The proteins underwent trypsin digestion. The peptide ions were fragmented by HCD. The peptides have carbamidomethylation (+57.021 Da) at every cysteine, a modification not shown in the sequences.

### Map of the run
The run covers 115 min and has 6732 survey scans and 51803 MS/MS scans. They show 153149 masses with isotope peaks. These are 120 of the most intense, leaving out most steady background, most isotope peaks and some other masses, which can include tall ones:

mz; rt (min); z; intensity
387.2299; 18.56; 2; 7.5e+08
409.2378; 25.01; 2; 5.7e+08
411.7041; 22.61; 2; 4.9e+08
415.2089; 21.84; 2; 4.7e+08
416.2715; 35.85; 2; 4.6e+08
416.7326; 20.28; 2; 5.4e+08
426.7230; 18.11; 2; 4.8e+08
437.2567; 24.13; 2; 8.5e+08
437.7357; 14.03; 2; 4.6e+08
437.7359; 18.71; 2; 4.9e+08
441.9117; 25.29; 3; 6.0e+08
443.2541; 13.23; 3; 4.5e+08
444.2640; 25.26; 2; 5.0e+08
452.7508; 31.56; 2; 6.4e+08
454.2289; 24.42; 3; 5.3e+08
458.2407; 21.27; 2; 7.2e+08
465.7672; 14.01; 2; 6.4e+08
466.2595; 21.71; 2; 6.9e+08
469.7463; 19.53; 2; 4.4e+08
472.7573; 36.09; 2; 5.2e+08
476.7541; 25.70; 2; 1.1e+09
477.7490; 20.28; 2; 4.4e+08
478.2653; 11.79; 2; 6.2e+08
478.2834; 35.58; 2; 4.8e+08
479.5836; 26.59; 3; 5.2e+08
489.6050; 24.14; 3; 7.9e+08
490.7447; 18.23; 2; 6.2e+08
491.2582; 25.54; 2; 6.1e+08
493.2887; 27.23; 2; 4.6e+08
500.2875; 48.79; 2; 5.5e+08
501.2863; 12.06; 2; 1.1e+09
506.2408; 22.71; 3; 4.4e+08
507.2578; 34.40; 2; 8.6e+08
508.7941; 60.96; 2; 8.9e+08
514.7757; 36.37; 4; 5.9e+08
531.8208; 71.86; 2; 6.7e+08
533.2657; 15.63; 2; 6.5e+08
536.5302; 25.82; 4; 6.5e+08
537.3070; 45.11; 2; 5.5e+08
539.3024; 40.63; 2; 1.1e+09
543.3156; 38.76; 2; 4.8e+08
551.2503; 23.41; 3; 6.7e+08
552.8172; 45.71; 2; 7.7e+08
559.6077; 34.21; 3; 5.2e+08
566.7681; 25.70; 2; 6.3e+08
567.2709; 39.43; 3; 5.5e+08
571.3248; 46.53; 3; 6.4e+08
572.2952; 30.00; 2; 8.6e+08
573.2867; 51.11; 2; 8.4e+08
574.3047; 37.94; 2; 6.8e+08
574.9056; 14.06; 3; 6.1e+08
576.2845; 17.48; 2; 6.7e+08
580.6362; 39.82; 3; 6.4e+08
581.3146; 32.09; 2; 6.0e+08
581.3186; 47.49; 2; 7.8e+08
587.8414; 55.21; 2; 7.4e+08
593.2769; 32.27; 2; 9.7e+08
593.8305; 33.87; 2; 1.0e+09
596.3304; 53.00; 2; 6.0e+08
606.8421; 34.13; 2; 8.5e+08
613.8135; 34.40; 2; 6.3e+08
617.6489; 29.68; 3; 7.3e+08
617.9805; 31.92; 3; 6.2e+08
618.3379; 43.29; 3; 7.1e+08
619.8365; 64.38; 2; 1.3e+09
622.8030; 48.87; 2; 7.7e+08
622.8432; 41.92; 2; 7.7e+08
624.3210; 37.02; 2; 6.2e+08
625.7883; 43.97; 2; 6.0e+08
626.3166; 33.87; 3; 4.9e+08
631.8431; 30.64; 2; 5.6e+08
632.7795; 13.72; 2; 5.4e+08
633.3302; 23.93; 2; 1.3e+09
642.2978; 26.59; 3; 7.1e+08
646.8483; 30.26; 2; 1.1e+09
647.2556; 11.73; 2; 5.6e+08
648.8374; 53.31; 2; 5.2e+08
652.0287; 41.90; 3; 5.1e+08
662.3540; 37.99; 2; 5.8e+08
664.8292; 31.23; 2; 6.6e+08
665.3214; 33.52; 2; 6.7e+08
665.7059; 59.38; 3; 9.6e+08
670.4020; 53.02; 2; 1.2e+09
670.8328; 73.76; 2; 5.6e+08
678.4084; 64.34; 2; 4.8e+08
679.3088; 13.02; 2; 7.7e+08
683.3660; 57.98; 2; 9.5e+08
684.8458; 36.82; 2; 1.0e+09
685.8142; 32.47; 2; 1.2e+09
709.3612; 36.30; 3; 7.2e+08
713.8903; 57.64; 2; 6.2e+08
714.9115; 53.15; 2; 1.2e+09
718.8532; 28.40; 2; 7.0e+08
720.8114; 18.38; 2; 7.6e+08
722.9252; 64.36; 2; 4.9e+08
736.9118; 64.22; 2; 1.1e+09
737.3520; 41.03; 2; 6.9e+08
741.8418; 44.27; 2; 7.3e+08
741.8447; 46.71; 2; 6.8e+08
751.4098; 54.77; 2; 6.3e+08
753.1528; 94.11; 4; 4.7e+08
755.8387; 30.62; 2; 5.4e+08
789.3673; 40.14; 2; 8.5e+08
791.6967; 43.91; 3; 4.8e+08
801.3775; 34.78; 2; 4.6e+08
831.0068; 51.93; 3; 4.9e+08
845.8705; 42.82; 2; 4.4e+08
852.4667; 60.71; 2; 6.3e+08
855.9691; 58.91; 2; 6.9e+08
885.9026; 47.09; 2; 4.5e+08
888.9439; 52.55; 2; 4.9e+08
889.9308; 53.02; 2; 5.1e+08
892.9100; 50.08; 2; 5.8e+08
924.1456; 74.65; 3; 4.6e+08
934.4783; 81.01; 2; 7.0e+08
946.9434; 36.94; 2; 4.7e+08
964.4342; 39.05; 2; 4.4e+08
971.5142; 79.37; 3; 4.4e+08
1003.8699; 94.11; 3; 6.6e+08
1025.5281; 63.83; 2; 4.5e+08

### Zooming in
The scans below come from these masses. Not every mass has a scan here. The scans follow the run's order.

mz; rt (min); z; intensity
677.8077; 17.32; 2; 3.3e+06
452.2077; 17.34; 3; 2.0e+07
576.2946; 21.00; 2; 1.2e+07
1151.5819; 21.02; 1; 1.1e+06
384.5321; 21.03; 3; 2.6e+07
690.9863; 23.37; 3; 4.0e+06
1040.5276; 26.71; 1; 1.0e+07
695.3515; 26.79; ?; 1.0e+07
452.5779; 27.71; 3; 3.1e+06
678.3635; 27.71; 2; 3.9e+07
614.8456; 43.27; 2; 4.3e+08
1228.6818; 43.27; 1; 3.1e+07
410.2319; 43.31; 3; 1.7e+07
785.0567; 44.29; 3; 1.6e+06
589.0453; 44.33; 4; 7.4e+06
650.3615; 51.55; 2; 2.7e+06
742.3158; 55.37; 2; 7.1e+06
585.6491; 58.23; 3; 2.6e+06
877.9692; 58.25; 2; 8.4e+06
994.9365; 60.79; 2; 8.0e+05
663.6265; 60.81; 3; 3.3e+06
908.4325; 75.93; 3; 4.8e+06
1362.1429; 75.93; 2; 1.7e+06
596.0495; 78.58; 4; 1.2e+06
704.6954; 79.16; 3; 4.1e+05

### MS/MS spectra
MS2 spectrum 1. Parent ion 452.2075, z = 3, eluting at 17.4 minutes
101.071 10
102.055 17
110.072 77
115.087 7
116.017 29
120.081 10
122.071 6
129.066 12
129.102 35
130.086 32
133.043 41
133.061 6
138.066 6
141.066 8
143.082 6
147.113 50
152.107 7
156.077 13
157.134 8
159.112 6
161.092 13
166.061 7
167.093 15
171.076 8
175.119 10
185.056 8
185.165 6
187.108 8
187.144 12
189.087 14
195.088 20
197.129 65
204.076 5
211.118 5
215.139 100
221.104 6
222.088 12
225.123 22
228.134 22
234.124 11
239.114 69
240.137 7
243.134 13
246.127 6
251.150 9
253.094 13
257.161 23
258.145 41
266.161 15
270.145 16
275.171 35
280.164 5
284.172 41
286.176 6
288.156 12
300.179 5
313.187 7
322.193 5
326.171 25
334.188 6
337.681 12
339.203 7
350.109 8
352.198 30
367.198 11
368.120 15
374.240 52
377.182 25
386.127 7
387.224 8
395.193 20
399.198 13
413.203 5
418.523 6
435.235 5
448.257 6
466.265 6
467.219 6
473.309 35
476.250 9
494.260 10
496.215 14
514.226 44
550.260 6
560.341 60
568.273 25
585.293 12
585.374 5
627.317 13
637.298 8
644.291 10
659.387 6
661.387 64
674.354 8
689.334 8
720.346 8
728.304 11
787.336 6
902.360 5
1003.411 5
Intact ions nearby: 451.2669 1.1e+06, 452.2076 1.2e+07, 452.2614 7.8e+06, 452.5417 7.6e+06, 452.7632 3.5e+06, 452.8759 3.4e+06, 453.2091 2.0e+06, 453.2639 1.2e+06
Best match: THLTDCLDDHK
Probability correct: 99%
Matched peaks:
* 147.113 = y1+
* 284.172 = y2+
* 399.198 = y3+
* 514.226 = y4+
* 787.336 = y6+
* 902.360 = y7+
* 1003.411 = y8+
* 418.523 = y10+++
* 239.114 = b2+
* 352.198 = b3+
* 568.273 = b5+
* 728.304 = b6+
* 129.102 = y1-H2O+
* 130.086 = y1-NH3+
* 266.161 = y2-H2O+
* 496.215 = y4-H2O+
* 221.104 = b2-H2O+
* 334.188 = b3-H2O+
* 435.235 = b4-H2O+
* 550.260 = b5-H2O+
* 211.118 = a2+
* 368.120 = internal-DDH
* 110.072 = H immonium
* 133.043 = C(cam) immonium
Probable co-eluting peptide: ELTSVVQK/2 at m/z 452.26, with b2+ 243.134, y2+ 275.171, y3+ 374.240, y4+ 473.309, y5+ 560.341, y6+ 661.387

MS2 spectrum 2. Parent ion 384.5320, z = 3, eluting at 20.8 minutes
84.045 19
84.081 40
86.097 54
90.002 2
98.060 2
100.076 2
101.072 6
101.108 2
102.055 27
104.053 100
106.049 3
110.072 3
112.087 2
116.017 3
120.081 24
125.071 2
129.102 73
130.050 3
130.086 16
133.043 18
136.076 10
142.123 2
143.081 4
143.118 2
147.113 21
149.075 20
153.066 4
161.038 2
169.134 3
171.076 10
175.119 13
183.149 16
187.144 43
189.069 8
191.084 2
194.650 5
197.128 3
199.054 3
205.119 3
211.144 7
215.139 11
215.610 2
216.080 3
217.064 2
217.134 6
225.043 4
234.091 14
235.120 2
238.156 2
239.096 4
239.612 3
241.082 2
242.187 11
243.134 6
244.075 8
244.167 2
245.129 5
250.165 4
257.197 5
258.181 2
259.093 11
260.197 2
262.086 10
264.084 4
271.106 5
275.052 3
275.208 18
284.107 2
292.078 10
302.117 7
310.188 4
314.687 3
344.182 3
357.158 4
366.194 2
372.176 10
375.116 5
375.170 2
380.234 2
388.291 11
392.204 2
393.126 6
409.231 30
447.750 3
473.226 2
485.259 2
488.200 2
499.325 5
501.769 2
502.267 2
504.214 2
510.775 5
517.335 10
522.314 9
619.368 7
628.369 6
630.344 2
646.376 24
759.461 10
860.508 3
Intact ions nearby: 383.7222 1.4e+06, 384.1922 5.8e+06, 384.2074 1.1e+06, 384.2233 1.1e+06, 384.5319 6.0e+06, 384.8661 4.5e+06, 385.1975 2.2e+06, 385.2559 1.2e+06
Best match: MCTIEELKK
Probability correct: 99%
Matched peaks:
* 147.113 = y1+
* 275.208 = y2+
* 388.291 = y3+
* 194.650 = y3++
* 517.335 = y4+
* 646.376 = y5+
* 759.461 = y6+
* 380.234 = y6++
* 860.508 = y7+
* 510.775 = y8++
* 292.078 = b2+
* 393.126 = b3+
* 129.102 = y1-H2O+
* 130.086 = y1-NH3+
* 257.197 = y2-H2O+
* 258.181 = y2-NH3+
* 499.325 = y4-H2O+
* 250.165 = y4-H2O++
* 628.369 = y5-H2O+
* 314.687 = y5-H2O++
* 501.769 = y8-H2O++
* 375.116 = b3-H2O+
* 488.200 = b4-H2O+
* 264.084 = a2+
* 344.182 = internal-TIE
* 357.158 = internal-CTI-H2O
* 372.176 = internal-IEE
* 375.170 = internal-CTI
* 473.226 = internal-TIEE
* 485.259 = internal-IEEL
* 504.214 = internal-CTIE
* 84.045 = E-H2O immonium
* 84.081 = K-NH3 immonium
* 86.097 = L/I immonium
* 101.108 = K immonium
* 102.055 = E immonium
* 104.053 = M immonium
* 133.043 = C(cam) immonium
* 502.267 = y8-H2O++ 13C

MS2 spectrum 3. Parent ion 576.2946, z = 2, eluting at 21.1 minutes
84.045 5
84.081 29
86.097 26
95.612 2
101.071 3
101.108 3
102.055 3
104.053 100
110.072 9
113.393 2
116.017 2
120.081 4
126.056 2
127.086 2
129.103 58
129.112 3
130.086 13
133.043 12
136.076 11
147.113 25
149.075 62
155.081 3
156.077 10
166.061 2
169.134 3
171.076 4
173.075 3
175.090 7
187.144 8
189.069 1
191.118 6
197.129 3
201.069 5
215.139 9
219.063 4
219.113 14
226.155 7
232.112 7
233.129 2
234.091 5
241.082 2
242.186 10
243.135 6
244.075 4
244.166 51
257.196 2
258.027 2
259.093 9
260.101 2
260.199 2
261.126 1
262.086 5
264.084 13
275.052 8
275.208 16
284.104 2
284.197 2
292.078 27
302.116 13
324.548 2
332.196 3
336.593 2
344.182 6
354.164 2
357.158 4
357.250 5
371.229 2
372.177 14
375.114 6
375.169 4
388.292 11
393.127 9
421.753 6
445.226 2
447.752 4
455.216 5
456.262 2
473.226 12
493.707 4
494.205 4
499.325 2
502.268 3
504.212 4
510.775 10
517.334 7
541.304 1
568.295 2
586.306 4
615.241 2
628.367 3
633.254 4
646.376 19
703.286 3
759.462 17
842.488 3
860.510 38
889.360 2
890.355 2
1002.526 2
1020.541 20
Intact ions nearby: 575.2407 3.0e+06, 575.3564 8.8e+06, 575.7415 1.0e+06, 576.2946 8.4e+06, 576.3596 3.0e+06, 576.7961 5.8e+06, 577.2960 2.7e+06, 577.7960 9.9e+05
Same neutral mass as scan 2, at another charge and at about the same time. Recurring here: that scan's y1+, y2+, y3+, y4+, y5+, y6+, y7+ and y8++.
Best match: MCTIEELKK
Probability correct: 99%
Matched peaks:
* 147.113 = y1+
* 275.208 = y2+
* 388.292 = y3+
* 517.334 = y4+
* 646.376 = y5+
* 759.462 = y6+
* 860.510 = y7+
* 1020.541 = y8+
* 510.775 = y8++
* 292.078 = b2+
* 393.127 = b3+
* 129.103 = y1-H2O+
* 130.086 = y1-NH3+
* 257.196 = y2-H2O+
* 499.325 = y4-H2O+
* 628.367 = y5-H2O+
* 371.229 = y6-H2O++
* 421.753 = y7-H2O++
* 1002.526 = y8-H2O+
* 375.114 = b3-H2O+
* 264.084 = a2+
* 187.144 = internal-TI-CO
* 197.129 = internal-TI-H2O
* 215.139 = internal-TI
* 234.091 = internal-CT-CO
* 241.082 = internal-EE-H2O
* 242.186 = internal-LK
* 243.135 = internal-IE
* 244.075 = internal-CT-H2O
* 259.093 = internal-EE
* 262.086 = internal-CT
* 344.182 = internal-TIE
* 354.164 = internal-IEE-H2O
* 357.158 = internal-CTI-H2O
* 372.177 = internal-IEE
* 375.169 = internal-CTI
* 473.226 = internal-TIEE
* 504.212 = internal-CTIE
* 84.045 = E-H2O immonium
* 84.081 = K-NH3 immonium
* 86.097 = L/I immonium
* 101.108 = K immonium
* 102.055 = E immonium
* 104.053 = M immonium
* 133.043 = C(cam) immonium

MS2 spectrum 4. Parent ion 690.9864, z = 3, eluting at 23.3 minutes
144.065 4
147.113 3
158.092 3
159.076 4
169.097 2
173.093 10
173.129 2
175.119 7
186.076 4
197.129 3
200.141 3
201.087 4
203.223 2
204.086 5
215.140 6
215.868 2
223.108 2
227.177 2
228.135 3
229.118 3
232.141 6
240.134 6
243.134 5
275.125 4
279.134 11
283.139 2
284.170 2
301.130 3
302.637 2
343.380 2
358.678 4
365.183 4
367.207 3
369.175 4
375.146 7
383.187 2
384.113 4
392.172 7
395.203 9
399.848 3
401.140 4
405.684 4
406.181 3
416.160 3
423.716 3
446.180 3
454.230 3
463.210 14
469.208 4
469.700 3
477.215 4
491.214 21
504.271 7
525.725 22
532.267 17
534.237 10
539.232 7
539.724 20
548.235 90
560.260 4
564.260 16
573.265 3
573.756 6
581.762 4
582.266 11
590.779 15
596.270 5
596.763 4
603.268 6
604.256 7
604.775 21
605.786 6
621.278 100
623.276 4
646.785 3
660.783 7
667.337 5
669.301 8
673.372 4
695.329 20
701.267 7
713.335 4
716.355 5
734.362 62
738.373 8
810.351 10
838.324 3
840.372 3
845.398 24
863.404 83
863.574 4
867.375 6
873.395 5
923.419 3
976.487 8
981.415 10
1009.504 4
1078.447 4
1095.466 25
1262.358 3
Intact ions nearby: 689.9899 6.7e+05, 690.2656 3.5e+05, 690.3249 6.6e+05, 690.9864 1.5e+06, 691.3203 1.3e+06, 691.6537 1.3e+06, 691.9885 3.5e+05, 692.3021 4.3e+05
Best match: no reliable match

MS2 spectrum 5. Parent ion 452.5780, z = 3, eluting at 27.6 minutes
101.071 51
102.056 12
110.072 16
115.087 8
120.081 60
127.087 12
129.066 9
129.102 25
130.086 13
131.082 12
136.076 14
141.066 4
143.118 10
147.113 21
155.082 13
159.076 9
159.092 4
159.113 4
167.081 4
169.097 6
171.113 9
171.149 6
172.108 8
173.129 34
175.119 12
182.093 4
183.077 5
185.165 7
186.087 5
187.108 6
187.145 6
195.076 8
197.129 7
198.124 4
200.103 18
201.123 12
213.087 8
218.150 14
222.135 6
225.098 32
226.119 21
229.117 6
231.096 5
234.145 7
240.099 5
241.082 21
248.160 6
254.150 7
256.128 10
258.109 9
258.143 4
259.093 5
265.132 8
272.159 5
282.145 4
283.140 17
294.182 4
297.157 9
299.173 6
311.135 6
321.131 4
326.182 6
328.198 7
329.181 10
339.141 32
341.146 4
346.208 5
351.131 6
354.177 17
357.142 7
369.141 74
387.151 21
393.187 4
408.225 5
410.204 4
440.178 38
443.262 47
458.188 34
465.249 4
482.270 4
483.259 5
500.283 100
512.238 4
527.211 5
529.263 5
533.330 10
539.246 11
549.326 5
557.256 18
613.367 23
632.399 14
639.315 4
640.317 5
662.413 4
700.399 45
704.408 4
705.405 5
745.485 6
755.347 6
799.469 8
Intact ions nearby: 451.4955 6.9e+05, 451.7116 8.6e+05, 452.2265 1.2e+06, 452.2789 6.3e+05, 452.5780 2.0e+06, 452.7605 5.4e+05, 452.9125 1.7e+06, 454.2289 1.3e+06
Best match: EEQAVVSLGPQAK
Probability correct: 99%
Matched peaks:
* 147.113 = y1+
* 218.150 = y2+
* 346.208 = y3+
* 443.262 = y4+
* 222.135 = y4++
* 500.283 = y5+
* 613.367 = y6+
* 700.399 = y7+
* 799.469 = y8+
* 549.326 = y11++
* 259.093 = b2+
* 387.151 = b3+
* 458.188 = b4+
* 557.256 = b5+
* 129.102 = y1-H2O+
* 130.086 = y1-NH3+
* 201.123 = y2-NH3+
* 328.198 = y3-H2O+
* 329.181 = y3-NH3+
* 483.259 = y5-NH3+
* 241.082 = b2-H2O+
* 369.141 = b3-H2O+
* 440.178 = b4-H2O+
* 539.246 = b5-H2O+
* 102.056 = a1+
* 231.096 = a2+
* 529.263 = a5+
* 127.087 = internal-GP-CO
* 143.118 = internal-AV-CO
* 155.082 = internal-GP
* 159.113 = internal-VS-CO
* 169.097 = internal-VS-H2O
* 171.113 = internal-AV
* 172.108 = internal-QA-CO
* 187.108 = internal-VS
* 198.124 = internal-PQ-CO
* 200.103 = internal-QA
* 226.119 = internal-PQ
* 240.099 = internal-EQ-H2O
* 258.109 = internal-EQ
* 258.143 = internal-SLG
* 283.140 = internal-GPQ
* 297.157 = internal-PQA
* 299.173 = internal-QAV
* 354.177 = internal-GPQA
* 101.071 = Q immonium

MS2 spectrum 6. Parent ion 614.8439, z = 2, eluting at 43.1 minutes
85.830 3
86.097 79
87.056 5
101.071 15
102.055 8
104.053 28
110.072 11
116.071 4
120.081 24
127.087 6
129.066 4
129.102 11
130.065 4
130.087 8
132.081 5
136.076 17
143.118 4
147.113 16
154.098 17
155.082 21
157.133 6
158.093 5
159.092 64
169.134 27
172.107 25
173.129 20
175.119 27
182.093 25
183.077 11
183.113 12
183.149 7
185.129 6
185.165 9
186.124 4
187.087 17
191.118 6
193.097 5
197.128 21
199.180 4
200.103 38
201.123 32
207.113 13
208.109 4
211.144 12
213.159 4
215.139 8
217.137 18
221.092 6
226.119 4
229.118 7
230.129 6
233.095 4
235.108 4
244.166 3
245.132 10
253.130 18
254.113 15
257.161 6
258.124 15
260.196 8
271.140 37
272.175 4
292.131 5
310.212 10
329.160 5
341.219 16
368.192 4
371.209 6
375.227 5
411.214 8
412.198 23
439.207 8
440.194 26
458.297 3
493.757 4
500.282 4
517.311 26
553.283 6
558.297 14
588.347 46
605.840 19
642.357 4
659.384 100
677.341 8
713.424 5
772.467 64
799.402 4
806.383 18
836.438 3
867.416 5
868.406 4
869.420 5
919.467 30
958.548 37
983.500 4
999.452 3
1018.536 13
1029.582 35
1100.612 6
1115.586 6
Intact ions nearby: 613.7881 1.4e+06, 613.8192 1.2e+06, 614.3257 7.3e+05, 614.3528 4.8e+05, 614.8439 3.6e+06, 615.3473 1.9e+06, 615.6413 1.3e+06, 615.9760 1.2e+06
Best match: QAAWLAAGSVVR
Probability correct: 99%
Matched peaks:
* 175.119 = y1+
* 517.311 = y5+
* 588.347 = y6+
* 659.384 = y7+
* 772.467 = y8+
* 958.548 = y9+
* 1029.582 = y10+
* 1100.612 = y11+
* 200.103 = b2+
* 271.140 = b3+
* 158.093 = y1-NH3+
* 257.161 = y2-NH3+
* 500.282 = y5-NH3+
* 642.357 = y7-NH3+
* 182.093 = b2-H2O+
* 183.077 = b2-NH3+
* 253.130 = b3-H2O+
* 254.113 = b3-NH3+
* 439.207 = b4-H2O+
* 440.194 = b4-NH3+
* 553.283 = b5-NH3+
* 101.071 = a1+
* 172.107 = a2+
* 605.840 = precursor-H2O++
* 129.066 = internal-AG
* 157.133 = internal-LA-CO
* 185.129 = internal-LA
* 230.129 = internal-AW-CO
* 258.124 = internal-AW
* 329.160 = internal-AAW
* 371.209 = internal-AWL
* 86.097 = L/I immonium
* 159.092 = W immonium

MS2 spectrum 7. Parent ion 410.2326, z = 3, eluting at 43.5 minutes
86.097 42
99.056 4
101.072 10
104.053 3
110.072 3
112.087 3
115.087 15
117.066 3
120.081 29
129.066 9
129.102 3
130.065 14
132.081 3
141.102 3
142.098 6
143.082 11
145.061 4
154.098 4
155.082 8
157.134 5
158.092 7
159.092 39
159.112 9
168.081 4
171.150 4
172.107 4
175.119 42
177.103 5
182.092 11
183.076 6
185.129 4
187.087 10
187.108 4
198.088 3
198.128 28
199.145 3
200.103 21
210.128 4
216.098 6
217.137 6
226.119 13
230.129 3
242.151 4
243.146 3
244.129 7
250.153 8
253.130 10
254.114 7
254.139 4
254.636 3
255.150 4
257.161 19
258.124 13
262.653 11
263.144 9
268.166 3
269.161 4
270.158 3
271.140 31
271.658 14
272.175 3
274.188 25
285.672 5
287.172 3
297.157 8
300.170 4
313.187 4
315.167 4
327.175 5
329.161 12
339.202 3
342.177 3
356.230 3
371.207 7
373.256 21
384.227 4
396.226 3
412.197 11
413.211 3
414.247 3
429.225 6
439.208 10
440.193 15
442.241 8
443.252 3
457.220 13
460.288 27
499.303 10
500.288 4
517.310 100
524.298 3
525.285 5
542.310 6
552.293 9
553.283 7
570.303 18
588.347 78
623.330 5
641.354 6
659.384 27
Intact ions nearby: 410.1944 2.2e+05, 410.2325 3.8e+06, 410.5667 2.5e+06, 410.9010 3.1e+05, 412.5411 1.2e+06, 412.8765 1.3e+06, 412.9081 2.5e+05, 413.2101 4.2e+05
The same neutral mass as scan 6, in a different charge state and at about the same time. The peaks in common include that scan's b2+, b3+, y1+, y5+, y6+ and y7+.
Best match: QAAWLAAGSVVR
Probability correct: 99%
Matched peaks:
* 175.119 = y1+
* 274.188 = y2+
* 373.256 = y3+
* 460.288 = y4+
* 517.310 = y5+
* 588.347 = y6+
* 659.384 = y7+
* 200.103 = b2+
* 271.140 = b3+
* 457.220 = b4+
* 570.303 = b5+
* 158.092 = y1-NH3+
* 257.161 = y2-NH3+
* 356.230 = y3-NH3+
* 499.303 = y5-H2O+
* 500.288 = y5-NH3+
* 250.153 = y5-H2O++
* 285.672 = y6-H2O++
* 182.092 = b2-H2O+
* 183.076 = b2-NH3+
* 253.130 = b3-H2O+
* 254.114 = b3-NH3+
* 439.208 = b4-H2O+
* 440.193 = b4-NH3+
* 552.293 = b5-H2O+
* 553.283 = b5-NH3+
* 623.330 = b6-H2O+
* 101.072 = a1+
* 172.107 = a2+
* 243.146 = a3+
* 429.225 = a4+
* 542.310 = a5+
* 115.087 = internal-AA-CO
* 117.066 = internal-GS-CO
* 129.066 = internal-AG
* 143.082 = internal-AA
* 145.061 = internal-GS
* 157.134 = internal-LA-CO
* 159.112 = internal-SV-CO
* 171.150 = internal-VV-CO
* 185.129 = internal-LA
* 187.108 = internal-SV
* 198.088 = internal-AGS-H2O
* 199.145 = internal-VV
* 216.098 = internal-AGS
* 226.119 = internal-GSV-H2O
* 230.129 = internal-AW-CO
* 244.129 = internal-GSV
* 258.124 = internal-AW
* 272.175 = internal-WL-CO
* 300.170 = internal-WL
* 313.187 = internal-LAAG
* 315.167 = internal-AGSV
* 329.161 = internal-AAW
* 371.207 = internal-AWL
* 86.097 = L/I immonium
* 112.087 = R-NH3 immonium
* 159.092 = W immonium

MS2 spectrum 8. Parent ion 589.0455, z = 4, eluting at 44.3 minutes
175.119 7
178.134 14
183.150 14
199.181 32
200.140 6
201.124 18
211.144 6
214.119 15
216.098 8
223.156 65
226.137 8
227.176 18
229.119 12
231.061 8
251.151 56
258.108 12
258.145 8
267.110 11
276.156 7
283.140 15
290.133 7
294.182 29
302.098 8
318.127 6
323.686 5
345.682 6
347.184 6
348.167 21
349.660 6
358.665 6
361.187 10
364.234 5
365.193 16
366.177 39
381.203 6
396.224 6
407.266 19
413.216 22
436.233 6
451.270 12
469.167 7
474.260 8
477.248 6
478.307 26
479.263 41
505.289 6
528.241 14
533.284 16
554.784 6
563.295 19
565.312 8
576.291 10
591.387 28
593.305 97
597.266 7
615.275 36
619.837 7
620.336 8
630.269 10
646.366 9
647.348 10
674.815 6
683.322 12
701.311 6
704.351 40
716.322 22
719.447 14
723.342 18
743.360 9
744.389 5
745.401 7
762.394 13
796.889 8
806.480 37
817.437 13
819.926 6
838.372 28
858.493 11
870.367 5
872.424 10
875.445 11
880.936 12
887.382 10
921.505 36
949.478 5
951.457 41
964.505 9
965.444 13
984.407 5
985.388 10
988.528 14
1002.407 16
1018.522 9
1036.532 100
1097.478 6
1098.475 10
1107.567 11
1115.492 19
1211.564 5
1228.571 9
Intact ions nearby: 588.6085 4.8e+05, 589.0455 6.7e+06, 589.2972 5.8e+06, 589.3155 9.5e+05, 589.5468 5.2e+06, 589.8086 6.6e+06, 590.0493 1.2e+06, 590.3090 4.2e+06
Best match: HIDINPANIHILDGNTSDHEK
Probability correct: 99%
Matched peaks:
* 276.156 = y2+
* 413.216 = y3+
* 528.241 = y4+
* 615.275 = y5+
* 716.322 = y6+
* 358.665 = y6++
* 887.382 = y8+
* 1002.407 = y9+
* 1115.492 = y10+
* 1228.571 = y11+
* 683.322 = y12++
* 796.889 = y14++
* 880.936 = y16++
* 251.151 = b2+
* 366.177 = b3+
* 479.263 = b4+
* 593.305 = b5+
* 345.682 = b6++
* 381.203 = b7++
* 875.445 = b8+
* 988.528 = b9+
* 563.295 = b10++
* 619.837 = b11++
* 762.394 = b14++
* 258.145 = y2-H2O+
* 597.266 = y5-H2O+
* 349.660 = y6-H2O++
* 870.367 = y8-NH3+
* 984.407 = y9-H2O+
* 985.388 = y9-NH3+
* 1097.478 = y10-H2O+
* 1098.475 = y10-NH3+
* 1211.564 = y11-NH3+
* 674.815 = y12-NH3++
* 872.424 = y16-NH3++
* 348.167 = b3-H2O+
* 1107.567 = b10-H2O+
* 554.784 = b10-NH3++
* 223.156 = a2+
* 451.270 = a4+
* 565.312 = a5+
* 199.181 = internal-IL-CO
* 201.124 = internal-ID-CO
* 216.098 = internal-NT
* 227.176 = internal-IL
* 229.119 = internal-ID
* 267.110 = internal-HE
* 283.140 = internal-NPA
* 364.234 = internal-IHI
* 365.193 = internal-NIH
* 396.224 = internal-INPA
* 436.233 = internal-ANIH
* 469.167 = internal-SDHE
* 533.284 = internal-PANIH
* 646.366 = internal-PANIHI
* 620.336 = b11++ 13C

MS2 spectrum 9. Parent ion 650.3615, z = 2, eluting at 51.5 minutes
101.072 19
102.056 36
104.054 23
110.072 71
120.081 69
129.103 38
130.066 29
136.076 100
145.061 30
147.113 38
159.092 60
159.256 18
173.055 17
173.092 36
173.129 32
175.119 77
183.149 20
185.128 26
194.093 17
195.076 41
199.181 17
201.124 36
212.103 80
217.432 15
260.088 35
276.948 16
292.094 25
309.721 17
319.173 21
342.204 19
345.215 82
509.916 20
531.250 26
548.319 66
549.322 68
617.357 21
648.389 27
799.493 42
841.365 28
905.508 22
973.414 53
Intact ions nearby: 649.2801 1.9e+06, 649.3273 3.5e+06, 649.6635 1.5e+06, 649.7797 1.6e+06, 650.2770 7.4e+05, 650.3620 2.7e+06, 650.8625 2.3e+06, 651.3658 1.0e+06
Best match: not identified

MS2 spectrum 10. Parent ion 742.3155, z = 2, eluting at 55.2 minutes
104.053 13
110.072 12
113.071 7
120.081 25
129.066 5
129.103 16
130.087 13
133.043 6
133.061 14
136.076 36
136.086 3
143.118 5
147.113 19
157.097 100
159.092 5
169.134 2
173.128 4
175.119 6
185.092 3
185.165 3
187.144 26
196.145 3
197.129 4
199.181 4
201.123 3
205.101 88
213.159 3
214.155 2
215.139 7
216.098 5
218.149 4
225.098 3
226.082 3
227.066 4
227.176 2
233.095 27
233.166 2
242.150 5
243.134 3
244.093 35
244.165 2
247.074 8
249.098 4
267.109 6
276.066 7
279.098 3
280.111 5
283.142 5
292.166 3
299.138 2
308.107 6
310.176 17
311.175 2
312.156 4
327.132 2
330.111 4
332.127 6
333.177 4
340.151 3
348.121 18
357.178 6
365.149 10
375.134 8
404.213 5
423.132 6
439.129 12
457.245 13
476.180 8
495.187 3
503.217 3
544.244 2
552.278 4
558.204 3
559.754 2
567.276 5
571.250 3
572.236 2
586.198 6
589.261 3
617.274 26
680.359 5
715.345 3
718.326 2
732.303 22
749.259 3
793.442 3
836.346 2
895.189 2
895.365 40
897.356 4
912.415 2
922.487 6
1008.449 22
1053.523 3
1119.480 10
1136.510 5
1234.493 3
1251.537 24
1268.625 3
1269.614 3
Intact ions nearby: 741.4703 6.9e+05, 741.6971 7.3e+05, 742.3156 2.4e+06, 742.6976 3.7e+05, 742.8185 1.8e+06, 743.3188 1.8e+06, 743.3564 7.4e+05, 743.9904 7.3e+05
Best match: TMDQLYDCFYK
Probability correct: 99%
Matched peaks:
* 147.113 = y1+
* 310.176 = y2+
* 457.245 = y3+
* 617.274 = y4+
* 732.303 = y5+
* 895.365 = y6+
* 1008.449 = y7+
* 1136.510 = y8+
* 1251.537 = y9+
* 233.095 = b2+
* 348.121 = b3+
* 476.180 = b4+
* 589.261 = b5+
* 129.103 = y1-H2O+
* 130.087 = y1-NH3+
* 292.166 = y2-H2O+
* 1119.480 = y8-NH3+
* 559.754 = y8-H2O++
* 330.111 = b3-H2O+
* 571.250 = b5-H2O+
* 572.236 = b5-NH3+
* 205.101 = a2+
* 214.155 = internal-QL-CO
* 216.098 = internal-DQ-CO
* 242.150 = internal-QL
* 244.093 = internal-DQ
* 247.074 = internal-MD
* 276.066 = internal-DC
* 279.098 = internal-YD
* 280.111 = internal-CF-CO
* 308.107 = internal-CF
* 357.178 = internal-DQL
* 375.134 = internal-MDQ
* 423.132 = internal-DCF
* 439.129 = internal-YDC
* 586.198 = internal-YDCF
* 104.053 = M immonium
* 120.081 = F immonium
* 133.043 = C(cam) immonium
* 136.076 = Y immonium

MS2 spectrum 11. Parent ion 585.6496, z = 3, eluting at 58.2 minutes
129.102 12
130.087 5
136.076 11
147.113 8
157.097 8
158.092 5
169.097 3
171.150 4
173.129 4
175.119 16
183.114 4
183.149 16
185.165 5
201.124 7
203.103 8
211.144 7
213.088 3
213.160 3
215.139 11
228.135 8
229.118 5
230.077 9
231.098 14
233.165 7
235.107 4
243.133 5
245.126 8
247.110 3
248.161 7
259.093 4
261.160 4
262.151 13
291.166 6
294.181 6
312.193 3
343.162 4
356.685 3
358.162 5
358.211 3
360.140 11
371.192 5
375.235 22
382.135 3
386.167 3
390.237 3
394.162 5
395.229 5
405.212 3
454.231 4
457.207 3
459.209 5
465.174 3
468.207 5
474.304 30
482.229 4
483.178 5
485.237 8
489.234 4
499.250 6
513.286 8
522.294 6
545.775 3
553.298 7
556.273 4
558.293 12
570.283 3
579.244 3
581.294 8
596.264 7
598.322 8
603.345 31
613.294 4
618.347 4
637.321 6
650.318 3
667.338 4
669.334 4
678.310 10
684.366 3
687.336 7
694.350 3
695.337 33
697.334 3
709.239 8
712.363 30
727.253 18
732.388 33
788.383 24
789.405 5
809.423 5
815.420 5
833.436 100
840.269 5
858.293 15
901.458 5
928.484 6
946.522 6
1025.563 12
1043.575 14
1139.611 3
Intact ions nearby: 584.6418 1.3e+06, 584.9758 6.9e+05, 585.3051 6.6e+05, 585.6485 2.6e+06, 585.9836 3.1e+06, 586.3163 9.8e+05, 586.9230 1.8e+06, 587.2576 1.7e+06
Best match: VGVDNLNPLTEEVISR
Probability correct: 99%
Matched peaks:
* 175.119 = y1+
* 262.151 = y2+
* 375.235 = y3+
* 474.304 = y4+
* 603.345 = y5+
* 732.388 = y6+
* 833.436 = y7+
* 946.522 = y8+
* 1043.575 = y9+
* 522.294 = y9++
* 157.097 = b2+
* 371.192 = b4+
* 485.237 = b5+
* 598.322 = b6+
* 712.363 = b7+
* 809.423 = b8+
* 158.092 = y1-NH3+
* 245.126 = y2-NH3+
* 358.211 = y3-NH3+
* 815.420 = y7-H2O+
* 1025.563 = y9-H2O+
* 513.286 = y9-H2O++
* 1139.611 = y10-H2O+
* 684.366 = y12-NH3++
* 468.207 = b5-NH3+
* 581.294 = b6-NH3+
* 694.350 = b7-H2O+
* 695.337 = b7-NH3+
* 129.102 = a2+
* 173.129 = internal-IS-CO
* 183.114 = internal-IS-H2O
* 183.149 = internal-PL-CO
* 185.165 = internal-VI-CO
* 201.124 = internal-IS
* 203.103 = internal-TE-CO
* 211.144 = internal-PL
* 213.088 = internal-TE-H2O
* 213.160 = internal-VI
* 215.139 = internal-LT
* 228.135 = internal-NL
* 229.118 = internal-EV
* 230.077 = internal-DN
* 231.098 = internal-TE
* 259.093 = internal-EE
* 294.181 = internal-PLT-H2O
* 312.193 = internal-PLT
* 343.162 = internal-DNL
* 358.162 = internal-EEV
* 360.140 = internal-TEE
* 386.167 = internal-GVDN
* 457.207 = internal-DNLN
* 459.209 = internal-TEEV

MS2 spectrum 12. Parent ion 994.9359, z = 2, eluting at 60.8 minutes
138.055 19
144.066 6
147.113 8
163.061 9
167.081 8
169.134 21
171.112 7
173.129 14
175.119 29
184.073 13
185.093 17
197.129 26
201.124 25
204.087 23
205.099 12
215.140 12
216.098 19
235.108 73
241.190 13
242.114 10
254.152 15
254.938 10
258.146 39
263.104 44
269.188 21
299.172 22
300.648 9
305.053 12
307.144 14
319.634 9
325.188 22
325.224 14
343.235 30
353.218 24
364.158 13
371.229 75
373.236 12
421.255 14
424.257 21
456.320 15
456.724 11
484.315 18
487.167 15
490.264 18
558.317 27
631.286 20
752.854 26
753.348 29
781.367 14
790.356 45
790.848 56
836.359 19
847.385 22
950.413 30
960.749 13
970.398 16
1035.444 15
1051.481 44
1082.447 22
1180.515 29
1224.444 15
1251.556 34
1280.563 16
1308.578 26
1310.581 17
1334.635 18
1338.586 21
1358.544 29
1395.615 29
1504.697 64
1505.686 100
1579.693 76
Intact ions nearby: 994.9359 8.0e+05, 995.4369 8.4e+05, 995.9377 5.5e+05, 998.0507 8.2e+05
Best match: DFFPSGSAEGFCEHVFR
Probability correct: 99%
Matched peaks:
* 175.119 = y1+
* 421.255 = y3+
* 558.317 = y4+
* 847.385 = y6+
* 1051.481 = y8+
* 1180.515 = y9+
* 1251.556 = y10+
* 1338.586 = y11+
* 1395.615 = y12+
* 1579.693 = y14+
* 790.356 = y14++
* 263.104 = b2+
* 235.108 = a2+
* 216.098 = internal-GSA
* 242.114 = internal-PSG
Probable co-eluting peptide: ISLGLPVGAVMNCADNTGAK/2 at m/z 994.50, with y1+ 147.113, b2+ 201.124, b4+ 371.229, b5+ 484.315, y5+ 490.264, y8+ 836.359, y15+ 1504.697

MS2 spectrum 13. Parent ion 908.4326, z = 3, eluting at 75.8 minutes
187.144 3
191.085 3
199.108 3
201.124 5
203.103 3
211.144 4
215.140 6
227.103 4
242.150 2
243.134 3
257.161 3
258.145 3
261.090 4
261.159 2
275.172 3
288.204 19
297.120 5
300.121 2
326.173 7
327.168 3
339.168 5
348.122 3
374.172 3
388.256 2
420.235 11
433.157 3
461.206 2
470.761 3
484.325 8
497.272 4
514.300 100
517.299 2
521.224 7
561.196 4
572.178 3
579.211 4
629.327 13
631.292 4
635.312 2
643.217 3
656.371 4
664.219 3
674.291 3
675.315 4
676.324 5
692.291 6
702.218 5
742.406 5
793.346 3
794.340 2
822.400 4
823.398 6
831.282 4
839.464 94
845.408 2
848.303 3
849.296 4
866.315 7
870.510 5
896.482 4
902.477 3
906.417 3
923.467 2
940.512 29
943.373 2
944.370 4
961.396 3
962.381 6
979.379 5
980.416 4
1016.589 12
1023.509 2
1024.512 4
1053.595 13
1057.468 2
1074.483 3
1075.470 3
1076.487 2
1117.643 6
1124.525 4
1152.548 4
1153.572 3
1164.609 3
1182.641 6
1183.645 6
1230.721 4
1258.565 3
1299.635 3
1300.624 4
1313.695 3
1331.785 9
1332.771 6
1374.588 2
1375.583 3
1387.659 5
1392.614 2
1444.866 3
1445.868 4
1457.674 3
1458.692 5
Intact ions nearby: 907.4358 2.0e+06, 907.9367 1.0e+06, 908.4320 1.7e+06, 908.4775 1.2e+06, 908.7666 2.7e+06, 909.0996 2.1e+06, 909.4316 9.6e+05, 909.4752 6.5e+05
Best match: TTDDDGNFLLSGSSMELTPIDPELR
Probability correct: 99%
Matched peaks:
* 288.204 = y2+
* 514.300 = y4+
* 629.327 = y5+
* 742.406 = y6+
* 839.464 = y7+
* 420.235 = y7++
* 940.512 = y8+
* 470.761 = y8++
* 1053.595 = y9+
* 1182.641 = y10+
* 203.103 = b2+
* 433.157 = b4+
* 866.315 = b8+
* 497.272 = y4-NH3+
* 300.121 = b3-H2O+
* 702.218 = b7-NH3+
* 848.303 = b8-H2O+
* 849.296 = b8-NH3+
* 961.396 = b9-H2O+
* 962.381 = b9-NH3+
* 1074.483 = b10-H2O+
* 1075.470 = b10-NH3+
* 187.144 = internal-LT-CO
* 199.108 = internal-TP
* 201.124 = internal-LS
* 211.144 = internal-PI
* 215.140 = internal-LT
* 227.103 = internal-PE
* 243.134 = internal-EL
* 258.145 = internal-LSG
* 261.090 = internal-ME
* 261.159 = internal-FL
* 326.173 = internal-PID
* 348.122 = internal-SME
* 374.172 = internal-MEL
* 461.206 = internal-SMEL
* 1183.645 = y10+ 13C

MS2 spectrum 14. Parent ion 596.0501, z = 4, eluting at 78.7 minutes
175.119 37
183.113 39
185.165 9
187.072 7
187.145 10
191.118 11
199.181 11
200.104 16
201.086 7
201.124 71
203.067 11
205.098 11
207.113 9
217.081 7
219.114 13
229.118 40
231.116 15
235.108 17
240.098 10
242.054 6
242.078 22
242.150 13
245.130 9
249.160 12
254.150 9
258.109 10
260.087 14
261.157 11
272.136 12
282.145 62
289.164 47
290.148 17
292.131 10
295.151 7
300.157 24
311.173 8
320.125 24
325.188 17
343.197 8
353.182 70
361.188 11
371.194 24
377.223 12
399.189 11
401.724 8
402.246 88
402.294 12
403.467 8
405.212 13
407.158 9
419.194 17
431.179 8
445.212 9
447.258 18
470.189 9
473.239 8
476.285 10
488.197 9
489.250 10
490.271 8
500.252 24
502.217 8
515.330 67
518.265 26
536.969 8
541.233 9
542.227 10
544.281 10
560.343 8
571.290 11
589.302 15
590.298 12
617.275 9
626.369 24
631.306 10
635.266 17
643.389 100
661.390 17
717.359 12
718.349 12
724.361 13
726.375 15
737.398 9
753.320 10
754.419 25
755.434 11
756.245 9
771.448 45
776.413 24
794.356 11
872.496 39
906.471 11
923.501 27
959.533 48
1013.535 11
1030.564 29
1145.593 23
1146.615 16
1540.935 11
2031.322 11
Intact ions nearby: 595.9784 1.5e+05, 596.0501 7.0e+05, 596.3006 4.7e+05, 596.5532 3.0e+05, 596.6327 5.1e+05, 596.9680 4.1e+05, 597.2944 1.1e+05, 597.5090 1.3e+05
Best match: EVAAFAQFGSDLDASTQQLLNR
Probability correct: 99%
Matched peaks:
* 175.119 = y1+
* 289.164 = y2+
* 402.246 = y3+
* 515.330 = y4+
* 643.389 = y5+
* 771.448 = y6+
* 872.496 = y7+
* 959.533 = y8+
* 1030.564 = y9+
* 1145.593 = y10+
* 229.118 = b2+
* 300.157 = b3+
* 371.194 = b4+
* 518.265 = b5+
* 589.302 = b6+
* 717.359 = b7+
* 272.136 = y2-NH3+
* 626.369 = y5-NH3+
* 754.419 = y6-NH3+
* 1013.535 = y9-NH3+
* 282.145 = b3-H2O+
* 353.182 = b4-H2O+
* 500.252 = b5-H2O+
* 571.290 = b6-H2O+
* 201.124 = a2+
* 343.197 = a4+
* 490.271 = a5+
* 187.072 = internal-DA
* 191.118 = internal-AF-CO
* 200.104 = internal-AQ
* 203.067 = internal-SD
* 205.098 = internal-FG
* 219.114 = internal-AF
* 242.078 = internal-GSD-H2O
* 242.150 = internal-QL
* 260.087 = internal-GSD
* 290.148 = internal-AAF
* 292.131 = internal-FGS
* 361.188 = internal-AAFA
* 407.158 = internal-FGSD
* 431.179 = internal-SDLD

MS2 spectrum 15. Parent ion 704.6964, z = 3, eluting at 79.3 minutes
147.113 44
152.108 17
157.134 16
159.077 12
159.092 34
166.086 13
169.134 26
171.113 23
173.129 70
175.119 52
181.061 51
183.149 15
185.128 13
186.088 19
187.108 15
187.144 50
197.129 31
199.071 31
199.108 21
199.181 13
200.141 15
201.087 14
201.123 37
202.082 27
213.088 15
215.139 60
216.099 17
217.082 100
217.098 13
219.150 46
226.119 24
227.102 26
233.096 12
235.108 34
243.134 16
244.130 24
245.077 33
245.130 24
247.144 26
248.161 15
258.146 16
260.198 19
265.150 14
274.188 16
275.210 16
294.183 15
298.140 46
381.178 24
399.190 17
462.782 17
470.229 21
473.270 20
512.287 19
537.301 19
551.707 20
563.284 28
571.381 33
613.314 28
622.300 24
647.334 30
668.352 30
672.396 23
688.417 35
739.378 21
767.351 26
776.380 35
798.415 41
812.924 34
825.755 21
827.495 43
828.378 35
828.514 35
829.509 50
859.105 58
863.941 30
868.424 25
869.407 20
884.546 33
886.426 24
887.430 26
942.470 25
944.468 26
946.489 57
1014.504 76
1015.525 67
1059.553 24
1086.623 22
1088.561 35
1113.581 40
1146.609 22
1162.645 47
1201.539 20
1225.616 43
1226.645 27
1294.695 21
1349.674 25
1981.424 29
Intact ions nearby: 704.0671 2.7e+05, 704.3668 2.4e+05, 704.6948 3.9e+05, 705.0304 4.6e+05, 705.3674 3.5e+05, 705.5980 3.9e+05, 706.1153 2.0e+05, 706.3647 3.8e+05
Best match: LTGTDPEATIVGAFAMFDKK
Probability correct: 99%
Matched peaks:
* 147.113 = y1+
* 275.210 = y2+
* 537.301 = y4+
* 668.352 = y5+
* 739.378 = y6+
* 1014.504 = y9+
* 1113.581 = y10+
* 812.924 = y15++
* 215.139 = b2+
* 886.426 = b9+
* 1226.645 = b13+
* 187.108 = y3-NH3++
* 868.424 = y7-H2O+
* 869.407 = y7-NH3+
* 197.129 = b2-H2O+
* 470.229 = b5-H2O+
* 767.351 = b8-H2O+
* 187.144 = a2+
* 298.140 = internal-PEA
* 399.190 = internal-PEAT
* 887.430 = b9+ 13C

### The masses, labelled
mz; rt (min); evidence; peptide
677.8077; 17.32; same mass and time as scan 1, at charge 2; THLTDCLDDHK
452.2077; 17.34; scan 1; THLTDCLDDHK
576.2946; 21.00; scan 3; MCTIEELKK
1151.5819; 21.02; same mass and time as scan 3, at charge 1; MCTIEELKK
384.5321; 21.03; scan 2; MCTIEELKK
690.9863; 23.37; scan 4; unassigned
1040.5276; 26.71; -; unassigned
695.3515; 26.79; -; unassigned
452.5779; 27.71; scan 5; EEQAVVSLGPQAK
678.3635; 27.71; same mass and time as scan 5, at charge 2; EEQAVVSLGPQAK
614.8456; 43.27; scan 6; QAAWLAAGSVVR
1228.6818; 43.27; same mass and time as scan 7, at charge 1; QAAWLAAGSVVR
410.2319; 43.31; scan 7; QAAWLAAGSVVR
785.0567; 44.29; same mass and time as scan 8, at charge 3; HIDINPANIHILDGNTSDHEK
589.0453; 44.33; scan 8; HIDINPANIHILDGNTSDHEK
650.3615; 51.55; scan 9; unassigned
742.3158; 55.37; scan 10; TMDQLYDCFYK
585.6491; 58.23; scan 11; VGVDNLNPLTEEVISR
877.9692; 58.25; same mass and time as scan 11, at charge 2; VGVDNLNPLTEEVISR
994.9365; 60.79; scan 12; DFFPSGSAEGFCEHVFR
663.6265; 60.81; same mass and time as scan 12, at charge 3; DFFPSGSAEGFCEHVFR
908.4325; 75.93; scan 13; TTDDDGNFLLSGSSMELTPIDPELR
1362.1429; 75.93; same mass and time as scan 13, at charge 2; TTDDDGNFLLSGSSMELTPIDPELR
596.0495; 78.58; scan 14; EVAAFAQFGSDLDASTQQLLNR
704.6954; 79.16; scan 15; LTGTDPEATIVGAFAMFDKK